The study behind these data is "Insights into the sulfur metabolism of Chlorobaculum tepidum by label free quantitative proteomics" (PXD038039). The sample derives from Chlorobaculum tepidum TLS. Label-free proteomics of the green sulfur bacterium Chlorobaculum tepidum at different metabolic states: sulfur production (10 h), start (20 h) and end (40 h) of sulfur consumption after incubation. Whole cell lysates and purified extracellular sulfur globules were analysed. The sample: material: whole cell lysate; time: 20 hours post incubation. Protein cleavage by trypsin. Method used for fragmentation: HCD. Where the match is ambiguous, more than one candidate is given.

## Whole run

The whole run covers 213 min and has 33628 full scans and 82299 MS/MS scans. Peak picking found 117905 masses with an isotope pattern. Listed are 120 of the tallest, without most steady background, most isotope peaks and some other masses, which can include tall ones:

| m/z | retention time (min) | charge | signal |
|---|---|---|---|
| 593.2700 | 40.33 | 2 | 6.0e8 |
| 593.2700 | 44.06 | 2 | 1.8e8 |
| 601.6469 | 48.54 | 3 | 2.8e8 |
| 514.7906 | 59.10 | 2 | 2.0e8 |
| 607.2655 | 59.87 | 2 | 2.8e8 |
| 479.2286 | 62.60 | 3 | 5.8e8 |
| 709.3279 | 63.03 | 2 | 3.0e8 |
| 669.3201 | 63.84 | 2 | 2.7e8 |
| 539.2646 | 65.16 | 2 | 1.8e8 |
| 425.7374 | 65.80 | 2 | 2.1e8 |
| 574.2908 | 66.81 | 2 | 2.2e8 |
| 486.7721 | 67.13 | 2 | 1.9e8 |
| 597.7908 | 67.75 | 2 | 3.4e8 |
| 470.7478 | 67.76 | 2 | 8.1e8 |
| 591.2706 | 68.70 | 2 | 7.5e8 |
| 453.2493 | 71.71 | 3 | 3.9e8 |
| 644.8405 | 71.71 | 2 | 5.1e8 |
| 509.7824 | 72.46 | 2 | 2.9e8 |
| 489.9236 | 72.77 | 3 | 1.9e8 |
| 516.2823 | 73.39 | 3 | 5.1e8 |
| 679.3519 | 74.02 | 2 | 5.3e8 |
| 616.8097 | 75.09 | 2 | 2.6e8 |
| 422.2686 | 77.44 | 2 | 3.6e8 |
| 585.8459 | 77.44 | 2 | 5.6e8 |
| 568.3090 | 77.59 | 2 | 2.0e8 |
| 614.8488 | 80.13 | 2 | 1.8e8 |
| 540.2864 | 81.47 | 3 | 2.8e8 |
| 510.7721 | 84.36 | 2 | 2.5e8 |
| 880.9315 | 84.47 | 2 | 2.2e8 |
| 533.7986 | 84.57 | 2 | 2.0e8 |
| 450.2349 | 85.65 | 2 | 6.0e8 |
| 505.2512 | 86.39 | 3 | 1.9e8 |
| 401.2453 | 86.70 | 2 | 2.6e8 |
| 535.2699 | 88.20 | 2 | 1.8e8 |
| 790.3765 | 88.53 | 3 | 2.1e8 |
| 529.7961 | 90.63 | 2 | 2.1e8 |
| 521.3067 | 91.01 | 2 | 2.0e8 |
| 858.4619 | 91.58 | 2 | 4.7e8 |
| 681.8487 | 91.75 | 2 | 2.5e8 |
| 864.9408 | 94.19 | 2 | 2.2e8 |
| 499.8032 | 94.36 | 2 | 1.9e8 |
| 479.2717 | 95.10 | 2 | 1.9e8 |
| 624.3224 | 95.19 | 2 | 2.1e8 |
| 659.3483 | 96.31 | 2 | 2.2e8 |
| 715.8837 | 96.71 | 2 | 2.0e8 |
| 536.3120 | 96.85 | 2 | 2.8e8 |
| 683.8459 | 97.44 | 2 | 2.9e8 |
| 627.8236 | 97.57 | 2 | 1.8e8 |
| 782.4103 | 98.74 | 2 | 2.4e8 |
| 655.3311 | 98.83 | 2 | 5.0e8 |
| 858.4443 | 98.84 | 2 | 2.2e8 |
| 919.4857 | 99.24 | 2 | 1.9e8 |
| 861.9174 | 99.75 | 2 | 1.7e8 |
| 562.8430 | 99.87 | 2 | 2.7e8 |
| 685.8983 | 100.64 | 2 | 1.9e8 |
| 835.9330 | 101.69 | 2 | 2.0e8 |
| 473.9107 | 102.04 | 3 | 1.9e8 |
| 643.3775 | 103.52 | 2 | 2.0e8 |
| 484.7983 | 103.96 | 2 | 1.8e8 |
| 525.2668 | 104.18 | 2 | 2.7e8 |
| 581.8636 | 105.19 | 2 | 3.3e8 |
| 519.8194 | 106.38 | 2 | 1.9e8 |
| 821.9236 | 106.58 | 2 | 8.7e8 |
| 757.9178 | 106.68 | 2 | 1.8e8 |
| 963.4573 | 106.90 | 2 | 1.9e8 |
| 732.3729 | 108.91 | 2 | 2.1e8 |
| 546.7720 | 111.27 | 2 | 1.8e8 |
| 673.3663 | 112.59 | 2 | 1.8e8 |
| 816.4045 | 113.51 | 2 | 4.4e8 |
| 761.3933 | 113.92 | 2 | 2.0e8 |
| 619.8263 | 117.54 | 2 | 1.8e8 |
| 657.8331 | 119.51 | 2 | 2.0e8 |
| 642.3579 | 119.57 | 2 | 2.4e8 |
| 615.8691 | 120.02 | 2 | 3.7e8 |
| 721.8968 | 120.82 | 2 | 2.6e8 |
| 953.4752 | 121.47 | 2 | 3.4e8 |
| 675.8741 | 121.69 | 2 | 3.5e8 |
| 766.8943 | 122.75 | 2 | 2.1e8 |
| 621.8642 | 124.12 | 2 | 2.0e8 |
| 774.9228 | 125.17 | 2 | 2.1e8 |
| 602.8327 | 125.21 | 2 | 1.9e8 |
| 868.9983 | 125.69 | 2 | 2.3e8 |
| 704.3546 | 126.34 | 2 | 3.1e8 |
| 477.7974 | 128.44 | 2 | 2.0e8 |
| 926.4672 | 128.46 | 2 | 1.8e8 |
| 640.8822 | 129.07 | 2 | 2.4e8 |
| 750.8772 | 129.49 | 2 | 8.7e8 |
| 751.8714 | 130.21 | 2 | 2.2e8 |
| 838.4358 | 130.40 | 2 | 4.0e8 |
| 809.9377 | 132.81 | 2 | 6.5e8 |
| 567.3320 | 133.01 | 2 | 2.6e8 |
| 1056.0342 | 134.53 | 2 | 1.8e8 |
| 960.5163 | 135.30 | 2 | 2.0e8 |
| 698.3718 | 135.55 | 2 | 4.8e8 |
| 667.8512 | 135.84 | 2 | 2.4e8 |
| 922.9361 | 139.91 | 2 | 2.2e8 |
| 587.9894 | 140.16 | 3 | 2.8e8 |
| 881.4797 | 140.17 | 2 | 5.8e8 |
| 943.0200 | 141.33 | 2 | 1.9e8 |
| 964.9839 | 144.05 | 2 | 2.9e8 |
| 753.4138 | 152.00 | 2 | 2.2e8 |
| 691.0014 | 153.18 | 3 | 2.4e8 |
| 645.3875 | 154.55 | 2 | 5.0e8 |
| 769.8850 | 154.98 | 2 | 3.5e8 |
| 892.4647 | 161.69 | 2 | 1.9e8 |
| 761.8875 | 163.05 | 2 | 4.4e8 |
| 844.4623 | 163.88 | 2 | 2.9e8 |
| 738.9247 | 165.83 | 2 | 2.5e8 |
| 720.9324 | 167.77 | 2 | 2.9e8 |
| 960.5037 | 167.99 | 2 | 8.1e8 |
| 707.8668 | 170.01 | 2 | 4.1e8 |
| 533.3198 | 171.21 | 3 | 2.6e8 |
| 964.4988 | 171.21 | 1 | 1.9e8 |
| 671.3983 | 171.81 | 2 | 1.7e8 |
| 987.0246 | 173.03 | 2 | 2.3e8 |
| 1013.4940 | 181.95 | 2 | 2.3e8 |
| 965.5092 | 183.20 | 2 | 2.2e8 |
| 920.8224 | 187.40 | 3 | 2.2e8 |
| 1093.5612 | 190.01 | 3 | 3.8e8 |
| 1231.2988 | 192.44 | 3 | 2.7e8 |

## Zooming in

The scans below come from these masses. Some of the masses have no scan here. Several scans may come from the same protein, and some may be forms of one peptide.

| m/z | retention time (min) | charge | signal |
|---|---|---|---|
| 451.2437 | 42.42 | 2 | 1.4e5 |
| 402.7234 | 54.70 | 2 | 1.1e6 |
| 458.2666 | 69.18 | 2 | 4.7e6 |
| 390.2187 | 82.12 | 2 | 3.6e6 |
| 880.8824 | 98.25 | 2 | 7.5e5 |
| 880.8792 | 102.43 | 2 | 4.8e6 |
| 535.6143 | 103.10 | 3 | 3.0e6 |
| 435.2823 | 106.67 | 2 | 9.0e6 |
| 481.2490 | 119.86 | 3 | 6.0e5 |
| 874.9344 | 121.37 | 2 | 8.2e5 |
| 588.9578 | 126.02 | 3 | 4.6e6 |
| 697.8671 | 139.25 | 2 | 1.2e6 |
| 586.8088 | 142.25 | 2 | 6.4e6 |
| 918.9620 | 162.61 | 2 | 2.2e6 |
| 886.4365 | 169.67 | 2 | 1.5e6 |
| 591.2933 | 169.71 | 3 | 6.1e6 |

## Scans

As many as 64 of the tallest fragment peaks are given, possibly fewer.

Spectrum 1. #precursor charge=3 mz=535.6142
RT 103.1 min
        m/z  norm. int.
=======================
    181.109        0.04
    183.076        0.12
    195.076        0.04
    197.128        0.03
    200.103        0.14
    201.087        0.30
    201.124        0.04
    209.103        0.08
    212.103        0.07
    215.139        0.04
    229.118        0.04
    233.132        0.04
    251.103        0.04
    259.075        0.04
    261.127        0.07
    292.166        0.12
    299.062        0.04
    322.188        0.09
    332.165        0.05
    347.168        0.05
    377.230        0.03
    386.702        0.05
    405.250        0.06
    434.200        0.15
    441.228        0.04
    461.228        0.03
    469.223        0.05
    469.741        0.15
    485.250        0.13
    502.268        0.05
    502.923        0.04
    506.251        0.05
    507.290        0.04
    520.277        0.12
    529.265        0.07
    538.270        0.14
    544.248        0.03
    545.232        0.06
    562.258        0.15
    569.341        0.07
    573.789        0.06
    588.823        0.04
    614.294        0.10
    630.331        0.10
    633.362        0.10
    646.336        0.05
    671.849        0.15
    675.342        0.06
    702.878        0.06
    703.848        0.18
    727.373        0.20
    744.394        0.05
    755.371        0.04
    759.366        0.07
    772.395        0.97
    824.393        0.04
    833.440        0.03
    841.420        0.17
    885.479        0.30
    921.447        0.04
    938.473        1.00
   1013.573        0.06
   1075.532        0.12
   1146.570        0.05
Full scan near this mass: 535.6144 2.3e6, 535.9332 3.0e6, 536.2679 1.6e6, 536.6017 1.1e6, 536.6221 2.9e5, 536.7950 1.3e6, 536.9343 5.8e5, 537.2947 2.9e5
Marked peaks: 347.168: y3; 434.200: y4; 562.258: y5; 675.342: y6; 772.395: y7; 386.702: y7++; 885.479: y8; 1013.573: y9; 507.290: y9++; 588.823: y10++; 646.336: y11++; 702.878: y12++; 201.087: b2; 833.440: b7; 544.248: y5-H2O; 545.232: y5-NH3; 755.371: y7-NH3; 183.076: b2-H2O; 405.250: int(YKL); 520.277: int(LDYK)
ID: AELDYKLPLQSGDR
ID confidence: very strong, 99%
Protein: Thioesterase domain-containing protein (CT2140, Q8KAL6)
Probable co-eluting peptide: AQM(ox)LAHPNLEYFR (3+, m/z 535.93): 200.103: b2; 322.188: y2; 485.250: y3; 614.294: y4; 727.373: y5; 841.420: y6; 938.473: y7; 1075.532: y8; 1146.570: y9

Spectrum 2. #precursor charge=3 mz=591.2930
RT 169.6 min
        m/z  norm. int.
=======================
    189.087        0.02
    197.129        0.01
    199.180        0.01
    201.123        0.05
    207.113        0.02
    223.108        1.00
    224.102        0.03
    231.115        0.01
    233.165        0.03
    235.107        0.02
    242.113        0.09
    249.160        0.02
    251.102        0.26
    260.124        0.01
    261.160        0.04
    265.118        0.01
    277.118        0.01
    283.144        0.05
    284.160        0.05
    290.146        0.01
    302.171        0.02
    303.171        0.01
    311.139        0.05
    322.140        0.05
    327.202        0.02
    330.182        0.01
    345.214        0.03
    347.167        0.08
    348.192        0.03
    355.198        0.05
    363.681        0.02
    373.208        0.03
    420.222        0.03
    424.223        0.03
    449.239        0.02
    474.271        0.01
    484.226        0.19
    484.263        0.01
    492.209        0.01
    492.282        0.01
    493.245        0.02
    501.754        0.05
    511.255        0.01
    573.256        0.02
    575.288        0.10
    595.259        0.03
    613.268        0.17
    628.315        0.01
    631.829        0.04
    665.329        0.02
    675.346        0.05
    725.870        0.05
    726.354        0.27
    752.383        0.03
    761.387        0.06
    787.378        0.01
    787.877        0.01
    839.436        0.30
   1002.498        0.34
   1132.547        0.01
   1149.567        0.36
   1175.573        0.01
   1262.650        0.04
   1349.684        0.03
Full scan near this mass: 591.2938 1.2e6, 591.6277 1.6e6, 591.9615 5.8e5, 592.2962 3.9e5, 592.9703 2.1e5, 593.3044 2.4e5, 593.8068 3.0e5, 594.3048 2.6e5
Marked peaks: 290.146: y2; 347.167: y3; 484.226: y4; 613.268: y5; 726.354: y6; 363.681: y6++; 839.436: y7; 420.222: y7++; 1002.498: y8; 501.754: y8++; 1149.567: y9; 575.288: y9++; 1262.650: y10; 631.829: y10++; 1349.684: y11; 675.346: y11++; 725.870: y12++; 761.387: y13++; 251.102: b2; 322.140: b3; 595.259: y5-H2O; 493.245: y8-NH3++; 1132.547: y9-NH3; 752.383: y13-H2O++; 492.209: b5-H2O; 223.108: a2; 189.087: int(TS); 201.123: int(SI); 207.113: int(YA-CO); 233.165: int(IF-CO); 235.107: int(YA); 242.113: int(ATS-H2O); 260.124: int(ATS); 261.160: int(IF); 283.144: int(FY-CO); 284.160: int(TSI-H2O); 302.171: int(TSI); 311.139: int(FY); 330.182: int(SIF-H2O); 348.192: int(SIF); 373.208: int(ATSI); 424.223: int(IFY); 449.239: int(TSIF); 511.255: int(SIFY)
ID: SYATSIFYLLEHGDR
ID confidence: very strong, 99%
Protein: DUF985 domain-containing protein (CT0370, Q8KFF7)

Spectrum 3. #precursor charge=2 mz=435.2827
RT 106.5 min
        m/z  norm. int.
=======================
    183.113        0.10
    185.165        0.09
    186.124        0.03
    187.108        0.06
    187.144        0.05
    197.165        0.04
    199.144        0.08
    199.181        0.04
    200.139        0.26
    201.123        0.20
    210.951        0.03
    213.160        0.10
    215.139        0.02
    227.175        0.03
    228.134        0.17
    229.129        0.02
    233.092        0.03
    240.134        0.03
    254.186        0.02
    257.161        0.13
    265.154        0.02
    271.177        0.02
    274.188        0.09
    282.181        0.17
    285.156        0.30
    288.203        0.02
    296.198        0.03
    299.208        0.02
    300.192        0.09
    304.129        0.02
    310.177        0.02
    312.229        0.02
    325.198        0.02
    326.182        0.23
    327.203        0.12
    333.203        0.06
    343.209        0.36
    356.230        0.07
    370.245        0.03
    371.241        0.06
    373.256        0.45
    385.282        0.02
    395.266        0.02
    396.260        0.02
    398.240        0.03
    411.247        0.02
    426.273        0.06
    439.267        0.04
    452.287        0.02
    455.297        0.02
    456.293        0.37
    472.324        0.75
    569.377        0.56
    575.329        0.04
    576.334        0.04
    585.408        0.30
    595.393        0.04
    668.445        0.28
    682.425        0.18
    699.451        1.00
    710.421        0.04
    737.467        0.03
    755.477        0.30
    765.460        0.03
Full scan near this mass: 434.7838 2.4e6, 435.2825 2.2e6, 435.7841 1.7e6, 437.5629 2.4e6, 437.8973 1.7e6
Marked peaks: 274.188: y2; 373.256: y3; 472.324: y4; 585.408: y5; 699.451: y6; 285.156: b3; 398.240: b4; 356.230: y3-NH3; 455.297: y4-NH3; 682.425: y6-NH3; 257.161: a3; 370.245: a4; 426.273: precursor-H2O++; 185.165: int(LV-CO); 199.144: int(VV); 200.139: int(IN-CO); 213.160: int(LV); 228.134: int(IN); 312.229: int(LVV); 327.203: int(NLV)
ID: GINLVVVR
ID confidence: strong, 95%
Protein: Thioesterase domain-containing protein (CT2140, Q8KAL6)
Probable co-eluting peptide: LSVLLPAR (2+, m/z 434.78): 201.123: b2; 300.192: b3; 343.209: y3; 456.293: y4; 569.377: y5; 668.445: y6; 755.477: y7

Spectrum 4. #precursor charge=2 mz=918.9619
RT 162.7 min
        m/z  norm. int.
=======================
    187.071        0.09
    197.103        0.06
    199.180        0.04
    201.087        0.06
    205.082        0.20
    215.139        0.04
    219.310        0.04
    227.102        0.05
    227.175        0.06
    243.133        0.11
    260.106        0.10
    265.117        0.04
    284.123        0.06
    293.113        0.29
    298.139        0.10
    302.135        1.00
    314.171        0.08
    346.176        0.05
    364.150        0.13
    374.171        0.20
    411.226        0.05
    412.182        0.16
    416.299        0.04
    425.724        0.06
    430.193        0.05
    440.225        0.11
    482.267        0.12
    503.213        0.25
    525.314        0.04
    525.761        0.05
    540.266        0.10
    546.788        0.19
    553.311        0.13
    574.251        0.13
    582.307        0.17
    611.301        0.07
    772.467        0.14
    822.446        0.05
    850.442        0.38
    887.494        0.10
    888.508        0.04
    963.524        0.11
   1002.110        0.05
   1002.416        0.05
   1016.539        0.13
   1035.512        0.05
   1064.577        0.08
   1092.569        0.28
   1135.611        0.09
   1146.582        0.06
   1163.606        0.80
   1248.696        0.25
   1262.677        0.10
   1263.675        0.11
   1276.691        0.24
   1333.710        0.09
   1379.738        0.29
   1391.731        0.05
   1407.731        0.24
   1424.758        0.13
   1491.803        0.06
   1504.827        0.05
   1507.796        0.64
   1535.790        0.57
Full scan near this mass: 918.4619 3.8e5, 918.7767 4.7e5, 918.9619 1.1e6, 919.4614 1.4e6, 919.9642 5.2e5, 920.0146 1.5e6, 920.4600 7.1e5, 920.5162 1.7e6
Marked peaks: 205.082: y2; 302.135: y3; 430.193: y4; 440.225: b4; 553.311: b5; 850.442: b8; 425.724: b8++; 963.524: b9; 482.267: b9++; 1092.569: b10; 546.788: b10++; 1163.606: b11; 582.307: b11++; 1276.691: b12; 1407.731: b13; 1535.790: b14; 187.071: y2-H2O; 284.123: y3-H2O; 412.182: y4-H2O; 197.103: b2-NH3; 1146.582: b11-NH3; 525.314: a5; 822.446: a8; 1064.577: a10; 1135.611: a11; 1248.696: a12; 1379.738: a13; 1507.796: a14; 201.087: int(AE); 215.139: int(EI-CO); 227.102: int(PE); 243.133: int(EI); 260.106: int(MQ); 298.139: int(PAE); 314.171: int(AEL); 411.226: int(EIPA); 540.266: int(PAELE); 611.301: int(PAELEA)
ID: GRPEIPAELEALMQPGE
ID confidence: very strong, 99%
Protein: Thioesterase domain-containing protein (CT2140, Q8KAL6)

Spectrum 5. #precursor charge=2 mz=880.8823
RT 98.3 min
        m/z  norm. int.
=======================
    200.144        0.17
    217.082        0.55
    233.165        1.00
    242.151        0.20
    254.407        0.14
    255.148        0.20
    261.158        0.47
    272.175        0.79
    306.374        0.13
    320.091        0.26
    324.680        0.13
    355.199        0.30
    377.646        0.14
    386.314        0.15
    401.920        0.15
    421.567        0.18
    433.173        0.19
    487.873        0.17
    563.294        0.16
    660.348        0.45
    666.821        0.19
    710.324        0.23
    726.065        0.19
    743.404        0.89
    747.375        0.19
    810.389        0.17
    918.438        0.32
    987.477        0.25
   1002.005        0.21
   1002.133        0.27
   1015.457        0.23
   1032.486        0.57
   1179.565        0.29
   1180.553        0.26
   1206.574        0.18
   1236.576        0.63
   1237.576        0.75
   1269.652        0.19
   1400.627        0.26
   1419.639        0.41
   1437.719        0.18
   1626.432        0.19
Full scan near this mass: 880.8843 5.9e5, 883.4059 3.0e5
Marked peaks: no ion series assigned
ID: unknown

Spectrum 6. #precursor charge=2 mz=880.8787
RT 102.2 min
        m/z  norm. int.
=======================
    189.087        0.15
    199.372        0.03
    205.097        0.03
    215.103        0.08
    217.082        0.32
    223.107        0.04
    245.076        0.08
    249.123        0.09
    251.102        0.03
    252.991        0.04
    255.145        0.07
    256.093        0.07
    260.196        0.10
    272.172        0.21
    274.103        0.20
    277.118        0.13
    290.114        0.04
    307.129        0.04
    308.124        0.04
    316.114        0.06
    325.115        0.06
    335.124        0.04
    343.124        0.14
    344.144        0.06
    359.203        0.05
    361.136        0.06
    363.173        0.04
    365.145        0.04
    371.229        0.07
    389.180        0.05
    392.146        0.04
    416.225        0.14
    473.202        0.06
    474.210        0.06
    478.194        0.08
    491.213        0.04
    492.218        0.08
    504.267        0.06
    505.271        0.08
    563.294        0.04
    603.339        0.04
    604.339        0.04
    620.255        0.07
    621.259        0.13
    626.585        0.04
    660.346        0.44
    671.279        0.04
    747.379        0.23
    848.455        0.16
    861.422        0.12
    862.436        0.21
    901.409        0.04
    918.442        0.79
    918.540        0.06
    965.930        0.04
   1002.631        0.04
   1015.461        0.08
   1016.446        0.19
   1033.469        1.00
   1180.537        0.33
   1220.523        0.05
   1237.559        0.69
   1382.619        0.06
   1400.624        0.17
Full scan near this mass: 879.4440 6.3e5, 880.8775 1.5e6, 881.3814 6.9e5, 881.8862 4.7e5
Marked peaks: 272.172: y2; 359.203: y3; 416.225: y4; 563.294: y5; 660.346: y6; 747.379: y7; 861.422: y8; 918.442: y9; 1033.469: y10; 1180.537: y11; 1237.559: y12; 1400.624: y13; 217.082: b2; 274.103: b3; 361.136: b4; 255.145: y2-NH3; 901.409: y9-NH3; 1015.461: y10-H2O; 1016.446: y10-NH3; 1220.523: y12-NH3; 1382.619: y13-H2O; 256.093: b3-H2O; 343.124: b4-H2O; 189.087: a2; 205.097: int(GF); 223.107: int(SY-CO); 251.102: int(SY); 290.114: int(GSY-H2O); 308.124: int(GSY); 365.145: int(GSYG); 389.180: int(SPFG)
ID: SEGSYGFN(deam)GNSPFGSPR
ID confidence: very strong, 99%
Protein: DUF985 domain-containing protein (CT0370, Q8KFF7)

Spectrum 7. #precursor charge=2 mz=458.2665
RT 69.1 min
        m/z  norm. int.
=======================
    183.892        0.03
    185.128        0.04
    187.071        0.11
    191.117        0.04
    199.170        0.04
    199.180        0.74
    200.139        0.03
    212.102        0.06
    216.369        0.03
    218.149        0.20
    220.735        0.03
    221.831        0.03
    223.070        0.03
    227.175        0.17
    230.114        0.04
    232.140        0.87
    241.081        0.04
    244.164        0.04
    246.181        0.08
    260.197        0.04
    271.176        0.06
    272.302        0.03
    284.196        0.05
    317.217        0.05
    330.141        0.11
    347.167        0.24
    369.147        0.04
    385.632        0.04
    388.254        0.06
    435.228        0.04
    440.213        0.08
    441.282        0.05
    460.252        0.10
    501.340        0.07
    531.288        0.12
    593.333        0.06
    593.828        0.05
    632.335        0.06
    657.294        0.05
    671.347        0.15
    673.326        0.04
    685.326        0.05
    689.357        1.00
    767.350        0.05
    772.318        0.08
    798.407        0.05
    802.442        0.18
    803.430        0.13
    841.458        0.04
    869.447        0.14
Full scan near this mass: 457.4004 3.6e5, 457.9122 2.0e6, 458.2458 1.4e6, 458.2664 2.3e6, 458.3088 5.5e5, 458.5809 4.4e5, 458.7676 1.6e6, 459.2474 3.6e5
Marked peaks: 232.140: y2; 347.167: y3; 460.252: y4; 531.288: y5; 632.335: y6; 689.357: y7; 802.442: y8; 227.175: b2; 284.196: b3; 330.141: y3-NH3; 671.347: y7-H2O; 199.180: a2; 185.128: int(AL); 212.102: int(GTA-H2O); 230.114: int(GTA)
ID: IIGTALN(deam)GR
ID confidence: very strong, 99%
Protein: Thioesterase domain-containing protein (CT2140, Q8KAL6)

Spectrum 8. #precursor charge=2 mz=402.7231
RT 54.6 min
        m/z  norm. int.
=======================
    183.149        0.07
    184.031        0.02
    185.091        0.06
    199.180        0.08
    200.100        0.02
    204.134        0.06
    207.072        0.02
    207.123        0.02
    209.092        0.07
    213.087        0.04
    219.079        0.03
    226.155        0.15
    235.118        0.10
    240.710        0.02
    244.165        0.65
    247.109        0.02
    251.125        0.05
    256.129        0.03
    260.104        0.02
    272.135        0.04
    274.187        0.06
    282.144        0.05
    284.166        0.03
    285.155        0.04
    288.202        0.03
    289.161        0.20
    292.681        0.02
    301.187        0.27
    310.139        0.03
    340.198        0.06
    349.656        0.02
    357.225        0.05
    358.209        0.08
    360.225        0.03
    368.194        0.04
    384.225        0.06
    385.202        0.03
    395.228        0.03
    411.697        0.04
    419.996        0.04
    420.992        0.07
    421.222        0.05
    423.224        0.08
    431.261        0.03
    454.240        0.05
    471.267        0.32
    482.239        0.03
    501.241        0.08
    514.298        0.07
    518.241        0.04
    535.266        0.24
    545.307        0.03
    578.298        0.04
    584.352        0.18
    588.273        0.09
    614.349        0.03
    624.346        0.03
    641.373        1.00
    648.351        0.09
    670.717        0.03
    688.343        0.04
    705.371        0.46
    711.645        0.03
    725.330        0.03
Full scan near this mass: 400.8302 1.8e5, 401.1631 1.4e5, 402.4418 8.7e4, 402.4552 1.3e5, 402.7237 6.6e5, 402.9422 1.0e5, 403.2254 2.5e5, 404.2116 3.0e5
Marked peaks: 274.187: y2; 421.222: y3; 535.266: y4; 648.351: y5; 705.371: y6; 384.225: b4; 357.225: y3-CH4SO; 471.267: y4-CH4SO; 518.241: y4-NH3; 584.352: y5-CH4SO; 641.373: y6-CH4SO; 688.343: y6-NH3
ID: VGLNM(ox)VR
ID confidence: very strong, 99%
Protein: Thioesterase domain-containing protein (CT2140, Q8KAL6)

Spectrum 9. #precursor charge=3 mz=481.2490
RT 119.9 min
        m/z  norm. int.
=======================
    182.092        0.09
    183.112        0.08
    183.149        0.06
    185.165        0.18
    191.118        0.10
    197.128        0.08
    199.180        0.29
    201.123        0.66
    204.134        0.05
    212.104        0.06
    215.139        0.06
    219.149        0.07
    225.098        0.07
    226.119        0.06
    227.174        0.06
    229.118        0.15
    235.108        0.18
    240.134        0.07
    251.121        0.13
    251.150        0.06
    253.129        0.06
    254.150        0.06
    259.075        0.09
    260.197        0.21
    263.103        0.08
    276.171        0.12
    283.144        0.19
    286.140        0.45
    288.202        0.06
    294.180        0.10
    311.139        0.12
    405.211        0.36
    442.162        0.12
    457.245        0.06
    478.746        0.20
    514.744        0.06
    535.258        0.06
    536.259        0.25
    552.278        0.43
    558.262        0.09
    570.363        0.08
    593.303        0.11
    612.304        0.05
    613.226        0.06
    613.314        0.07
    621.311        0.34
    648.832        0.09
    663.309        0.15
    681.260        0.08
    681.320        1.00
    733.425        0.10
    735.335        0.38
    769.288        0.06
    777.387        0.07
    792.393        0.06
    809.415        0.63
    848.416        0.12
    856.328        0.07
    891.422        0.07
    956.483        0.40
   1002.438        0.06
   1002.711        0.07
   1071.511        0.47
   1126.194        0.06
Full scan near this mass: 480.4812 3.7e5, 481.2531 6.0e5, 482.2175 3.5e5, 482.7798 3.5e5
Marked peaks: 405.211: y3; 552.278: y4; 681.320: y5; 809.415: y6; 956.483: y7; 478.746: y7++; 1071.511: y8; 536.259: y8++; 621.311: y10++; 201.123: b2; 663.309: y5-H2O; 792.393: y6-NH3; 612.304: y10-H2O++; 183.112: b2-H2O; 240.134: b3-H2O; 229.118: int(ID); 235.108: int(DF-CO); 263.103: int(DF); 276.171: int(FK); 286.140: int(GID)
ID: TVGIDFKEFTER
ID confidence: very strong, 99%
Protein: Thioesterase domain-containing protein (CT2140, Q8KAL6)

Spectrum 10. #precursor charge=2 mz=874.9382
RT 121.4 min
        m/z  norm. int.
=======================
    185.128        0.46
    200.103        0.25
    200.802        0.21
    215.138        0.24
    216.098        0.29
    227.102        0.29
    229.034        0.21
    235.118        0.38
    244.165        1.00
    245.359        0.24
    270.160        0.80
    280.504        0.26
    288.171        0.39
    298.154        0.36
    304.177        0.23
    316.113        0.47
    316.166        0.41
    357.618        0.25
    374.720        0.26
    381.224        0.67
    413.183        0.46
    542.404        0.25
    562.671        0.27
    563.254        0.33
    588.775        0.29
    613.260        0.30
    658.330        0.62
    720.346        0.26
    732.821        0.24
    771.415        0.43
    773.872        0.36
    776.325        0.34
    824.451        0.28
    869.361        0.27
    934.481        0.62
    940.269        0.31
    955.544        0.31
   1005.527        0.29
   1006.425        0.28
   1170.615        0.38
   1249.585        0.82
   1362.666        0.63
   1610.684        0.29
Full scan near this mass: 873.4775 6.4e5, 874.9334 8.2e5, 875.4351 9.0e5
Marked peaks: 1249.585: y10; 1362.666: y11; 185.128: b2; 773.872: y13-H2O++
ID: ALAMLGM(ox)EEIAWIER
ID confidence: weak, 60%
Protein: FAD:protein FMN transferase (CT1074, Q8KDH6), if the peptide is right

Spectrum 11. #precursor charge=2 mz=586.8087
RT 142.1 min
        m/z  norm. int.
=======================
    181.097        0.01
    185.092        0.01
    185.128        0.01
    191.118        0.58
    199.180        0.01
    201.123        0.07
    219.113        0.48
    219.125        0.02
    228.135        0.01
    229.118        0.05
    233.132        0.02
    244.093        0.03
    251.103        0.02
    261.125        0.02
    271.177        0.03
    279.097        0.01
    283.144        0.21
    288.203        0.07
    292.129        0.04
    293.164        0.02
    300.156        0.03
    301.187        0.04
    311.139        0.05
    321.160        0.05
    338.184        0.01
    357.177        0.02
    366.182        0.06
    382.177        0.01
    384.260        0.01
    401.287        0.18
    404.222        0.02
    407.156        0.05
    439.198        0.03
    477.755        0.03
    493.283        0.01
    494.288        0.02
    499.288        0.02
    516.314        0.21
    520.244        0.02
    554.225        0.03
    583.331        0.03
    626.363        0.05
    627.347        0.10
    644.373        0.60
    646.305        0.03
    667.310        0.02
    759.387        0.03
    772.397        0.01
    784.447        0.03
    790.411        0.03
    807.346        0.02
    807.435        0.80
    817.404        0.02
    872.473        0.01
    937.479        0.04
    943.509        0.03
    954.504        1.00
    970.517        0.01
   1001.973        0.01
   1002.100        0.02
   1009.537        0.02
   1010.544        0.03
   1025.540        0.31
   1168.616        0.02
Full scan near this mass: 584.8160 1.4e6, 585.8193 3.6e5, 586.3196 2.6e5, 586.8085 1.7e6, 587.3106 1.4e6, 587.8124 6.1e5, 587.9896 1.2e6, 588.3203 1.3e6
Marked peaks: 288.203: y2; 401.287: y3; 516.314: y4; 644.373: y5; 807.435: y6; 404.222: y6++; 954.504: y7; 477.755: y7++; 1025.540: y8; 219.113: b2; 366.182: b3; 271.177: y2-NH3; 384.260: y3-NH3; 499.288: y4-NH3; 626.363: y5-H2O; 627.347: y5-NH3; 790.411: y6-NH3; 937.479: y7-NH3; 191.118: a2; 338.184: a3; 201.123: int(DI-CO); 229.118: int(DI); 244.093: int(QD); 283.144: int(FY-CO); 292.129: int(YQ); 311.139: int(FY); 357.177: int(QDI); 382.177: int(AFY); 407.156: int(YQD); 439.198: int(FYQ); 520.244: int(YQDI); 554.225: int(FYQD)
ID: FAFYQDILR
ID confidence: very strong, 99%
Protein: Thioesterase domain-containing protein (CT2140, Q8KAL6)

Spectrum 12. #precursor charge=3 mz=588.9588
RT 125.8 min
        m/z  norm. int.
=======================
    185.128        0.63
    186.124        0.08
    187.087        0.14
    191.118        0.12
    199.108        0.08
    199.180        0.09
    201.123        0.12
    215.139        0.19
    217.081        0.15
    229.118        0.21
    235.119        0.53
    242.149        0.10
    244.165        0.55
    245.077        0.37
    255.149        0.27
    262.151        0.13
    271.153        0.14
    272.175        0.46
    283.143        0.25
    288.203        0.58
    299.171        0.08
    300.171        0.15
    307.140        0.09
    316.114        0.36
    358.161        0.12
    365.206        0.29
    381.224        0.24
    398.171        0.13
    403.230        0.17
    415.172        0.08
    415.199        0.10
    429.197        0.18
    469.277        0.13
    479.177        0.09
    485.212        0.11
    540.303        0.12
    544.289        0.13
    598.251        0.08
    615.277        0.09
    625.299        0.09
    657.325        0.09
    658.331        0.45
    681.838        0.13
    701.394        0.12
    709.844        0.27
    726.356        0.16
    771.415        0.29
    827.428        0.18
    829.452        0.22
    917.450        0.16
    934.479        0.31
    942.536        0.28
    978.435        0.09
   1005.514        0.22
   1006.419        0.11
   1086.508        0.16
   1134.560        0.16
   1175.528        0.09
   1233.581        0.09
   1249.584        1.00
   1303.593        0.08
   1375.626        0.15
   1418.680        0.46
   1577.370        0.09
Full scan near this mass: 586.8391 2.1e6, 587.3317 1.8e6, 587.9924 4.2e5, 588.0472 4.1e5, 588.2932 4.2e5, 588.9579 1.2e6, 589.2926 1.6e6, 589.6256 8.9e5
Marked peaks: 1249.584: y10; 625.299: y10++; 681.838: y11++; 185.128: b2; 978.435: b9; 1175.528: y9-NH3
ID: ALAM(ox)LGM(ox)EEIAWIER
ID confidence: strong, 85%
Protein: FAD:protein FMN transferase (CT1074, Q8KDH6)

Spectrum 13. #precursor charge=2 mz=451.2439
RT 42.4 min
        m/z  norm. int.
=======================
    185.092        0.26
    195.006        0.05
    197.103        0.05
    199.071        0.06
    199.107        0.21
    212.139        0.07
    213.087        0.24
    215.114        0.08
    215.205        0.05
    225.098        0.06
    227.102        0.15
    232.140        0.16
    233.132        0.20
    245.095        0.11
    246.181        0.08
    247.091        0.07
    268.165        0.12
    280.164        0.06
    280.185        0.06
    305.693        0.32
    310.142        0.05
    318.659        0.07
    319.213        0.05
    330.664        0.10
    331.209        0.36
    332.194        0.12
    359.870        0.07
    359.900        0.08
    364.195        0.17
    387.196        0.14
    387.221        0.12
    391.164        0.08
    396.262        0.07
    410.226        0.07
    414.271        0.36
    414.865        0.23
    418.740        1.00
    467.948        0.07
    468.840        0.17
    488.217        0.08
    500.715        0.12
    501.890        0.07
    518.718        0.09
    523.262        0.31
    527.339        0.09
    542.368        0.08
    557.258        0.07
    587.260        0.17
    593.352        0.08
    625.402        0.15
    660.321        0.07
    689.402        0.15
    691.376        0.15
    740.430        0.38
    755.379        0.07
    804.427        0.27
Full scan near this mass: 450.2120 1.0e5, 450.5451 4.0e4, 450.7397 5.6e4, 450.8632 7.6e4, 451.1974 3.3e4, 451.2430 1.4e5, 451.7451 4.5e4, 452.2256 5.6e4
Marked peaks: 246.181: y2; 414.271: y4; 542.368: y5; 689.402: y6; 804.427: y7; 213.087: b2; 488.217: b4; 755.379: b7; 396.262: y4-H2O; 625.402: y6-CH4SO; 740.430: y7-CH4SO; 691.376: b7-CH4SO; 185.092: a2
ID: PDM(ox)KPAVK
ID confidence: very strong, 99%
Protein: Thioesterase domain-containing protein (CT2140, Q8KAL6)

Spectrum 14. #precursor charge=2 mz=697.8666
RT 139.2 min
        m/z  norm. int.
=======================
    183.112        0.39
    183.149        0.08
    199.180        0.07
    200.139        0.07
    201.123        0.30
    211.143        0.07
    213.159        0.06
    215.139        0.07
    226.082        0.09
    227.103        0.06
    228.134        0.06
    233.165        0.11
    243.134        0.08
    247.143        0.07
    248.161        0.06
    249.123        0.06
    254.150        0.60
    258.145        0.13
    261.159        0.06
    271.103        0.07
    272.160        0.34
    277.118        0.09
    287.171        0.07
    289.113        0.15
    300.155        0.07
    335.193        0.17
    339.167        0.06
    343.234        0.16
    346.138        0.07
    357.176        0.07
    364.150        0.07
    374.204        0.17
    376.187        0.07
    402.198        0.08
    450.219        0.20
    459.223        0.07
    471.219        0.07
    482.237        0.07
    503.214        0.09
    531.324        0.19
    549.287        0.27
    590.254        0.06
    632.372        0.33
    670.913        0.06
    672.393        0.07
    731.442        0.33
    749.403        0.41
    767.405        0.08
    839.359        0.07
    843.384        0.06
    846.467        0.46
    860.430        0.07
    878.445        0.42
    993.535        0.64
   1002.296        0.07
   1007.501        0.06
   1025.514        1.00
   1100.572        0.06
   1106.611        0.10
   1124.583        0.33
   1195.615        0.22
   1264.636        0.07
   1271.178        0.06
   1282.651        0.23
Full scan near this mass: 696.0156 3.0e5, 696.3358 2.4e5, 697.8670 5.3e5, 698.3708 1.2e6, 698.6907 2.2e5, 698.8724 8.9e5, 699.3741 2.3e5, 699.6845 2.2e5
Marked peaks: 531.324: y5; 632.372: y6; 731.442: y7; 846.467: y8; 993.535: y9; 1106.611: y10; 289.113: b4; 402.198: b5; 271.103: b4-H2O; 374.204: a5; 228.134: int(GGL); 376.187: int(LFD)
ID: SSGGLFDVTSGVLR
ID confidence: strong, 90%
Protein: FAD:protein FMN transferase (CT1074, Q8KDH6)
Probable co-eluting peptide: ISAVFESIVDSTK (2+, m/z 698.37): 201.123: b2; 248.161: y2; 272.160: b3; 335.193: y3; 450.219: y4; 549.287: y5; 749.403: y7; 878.445: y8; 1025.514: y9; 1124.583: y10; 1195.615: y11; 1282.651: y12

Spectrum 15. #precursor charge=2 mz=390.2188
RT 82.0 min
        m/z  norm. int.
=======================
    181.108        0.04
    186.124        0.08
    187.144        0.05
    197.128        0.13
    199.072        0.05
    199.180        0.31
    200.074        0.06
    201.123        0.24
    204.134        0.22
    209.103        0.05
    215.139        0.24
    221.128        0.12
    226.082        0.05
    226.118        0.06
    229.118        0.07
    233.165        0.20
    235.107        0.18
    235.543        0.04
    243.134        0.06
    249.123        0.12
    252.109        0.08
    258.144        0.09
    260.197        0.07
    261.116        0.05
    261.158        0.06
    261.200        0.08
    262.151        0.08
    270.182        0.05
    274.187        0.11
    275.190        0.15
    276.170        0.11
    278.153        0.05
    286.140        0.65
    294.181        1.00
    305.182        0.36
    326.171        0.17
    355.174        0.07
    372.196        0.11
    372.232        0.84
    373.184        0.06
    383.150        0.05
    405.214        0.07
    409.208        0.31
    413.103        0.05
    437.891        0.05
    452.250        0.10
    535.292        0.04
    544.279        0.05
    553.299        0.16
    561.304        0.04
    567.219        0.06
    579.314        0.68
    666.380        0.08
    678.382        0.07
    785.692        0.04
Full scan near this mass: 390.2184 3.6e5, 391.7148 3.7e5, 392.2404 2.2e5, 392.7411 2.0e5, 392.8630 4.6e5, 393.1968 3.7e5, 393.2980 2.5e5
Relative to scan 9, this peptide measures about 662.30 Da lighter. Recurring here: that scan's b2. Shifted by that mass: that scan's y7 to 294.181 (y2 here), y8 to 409.208 (y3 here).
Marked peaks: 294.181: y2; 409.208: y3; 579.314: y5; 678.382: y6; 201.123: b2; 258.144: b3; 276.170: y2-H2O; 561.304: y5-H2O; 270.182: int(VGI); 286.140: int(GID)
ID: TVGIDFK
ID confidence: very strong, 99%
Protein: Thioesterase domain-containing protein (CT2140, Q8KAL6)

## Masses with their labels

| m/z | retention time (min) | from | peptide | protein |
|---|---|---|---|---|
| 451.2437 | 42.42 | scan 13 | PDM(ox)KPAVK | Thioesterase domain-containing protein (Q8KAL6) |
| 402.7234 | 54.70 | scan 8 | VGLNM(ox)VR | Thioesterase domain-containing protein (Q8KAL6) |
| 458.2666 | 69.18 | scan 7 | IIGTALN(deam)GR | Thioesterase domain-containing protein (Q8KAL6) |
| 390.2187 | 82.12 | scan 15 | TVGIDFK | Thioesterase domain-containing protein (Q8KAL6) |
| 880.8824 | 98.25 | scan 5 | unassigned | - |
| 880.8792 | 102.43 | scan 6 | SEGSYGFN(deam)GNSPFGSPR | DUF985 domain-containing protein (Q8KFF7) |
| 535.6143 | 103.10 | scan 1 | AELDYKLPLQSGDR | Thioesterase domain-containing protein (Q8KAL6) |
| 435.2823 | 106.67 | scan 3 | GINLVVVR | Thioesterase domain-containing protein (Q8KAL6) |
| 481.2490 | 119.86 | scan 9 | TVGIDFKEFTER | Thioesterase domain-containing protein (Q8KAL6) |
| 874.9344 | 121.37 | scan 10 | ALAMLGM(ox)EEIAWIER (uncertain) | FAD:protein FMN transferase (Q8KDH6), if the peptide is right |
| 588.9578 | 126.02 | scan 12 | ALAM(ox)LGM(ox)EEIAWIER | FAD:protein FMN transferase (Q8KDH6) |
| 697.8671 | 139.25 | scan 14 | SSGGLFDVTSGVLR | FAD:protein FMN transferase (Q8KDH6) |
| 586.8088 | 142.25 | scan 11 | FAFYQDILR | Thioesterase domain-containing protein (Q8KAL6) |
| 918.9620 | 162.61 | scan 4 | GRPEIPAELEALMQPGE | Thioesterase domain-containing protein (Q8KAL6) |
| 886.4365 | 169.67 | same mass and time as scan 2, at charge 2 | SYATSIFYLLEHGDR | DUF985 domain-containing protein (Q8KFF7) |
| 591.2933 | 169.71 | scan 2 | SYATSIFYLLEHGDR | DUF985 domain-containing protein (Q8KFF7) |

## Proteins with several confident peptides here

- Scans 1, 3, 4, 7, 8, 9, 11, 13 and 15: 9 peptides of Thioesterase domain-containing protein (CT2140, Q8KAL6). These scans cover residues 44-77, 80-86, 92-100, 102-109 and 112-137 of its 137 residues.
- Scans 2 and 6: 2 peptides of DUF985 domain-containing protein (CT0370, Q8KFF7). These scans cover residues 28-59 of its 168 residues.
- Scans 12 and 14: 2 peptides of FAD:protein FMN transferase (CT1074, Q8KDH6). These scans cover residues 27-41 and 83-96 of its 293 residues. Scan 10 may belong here too.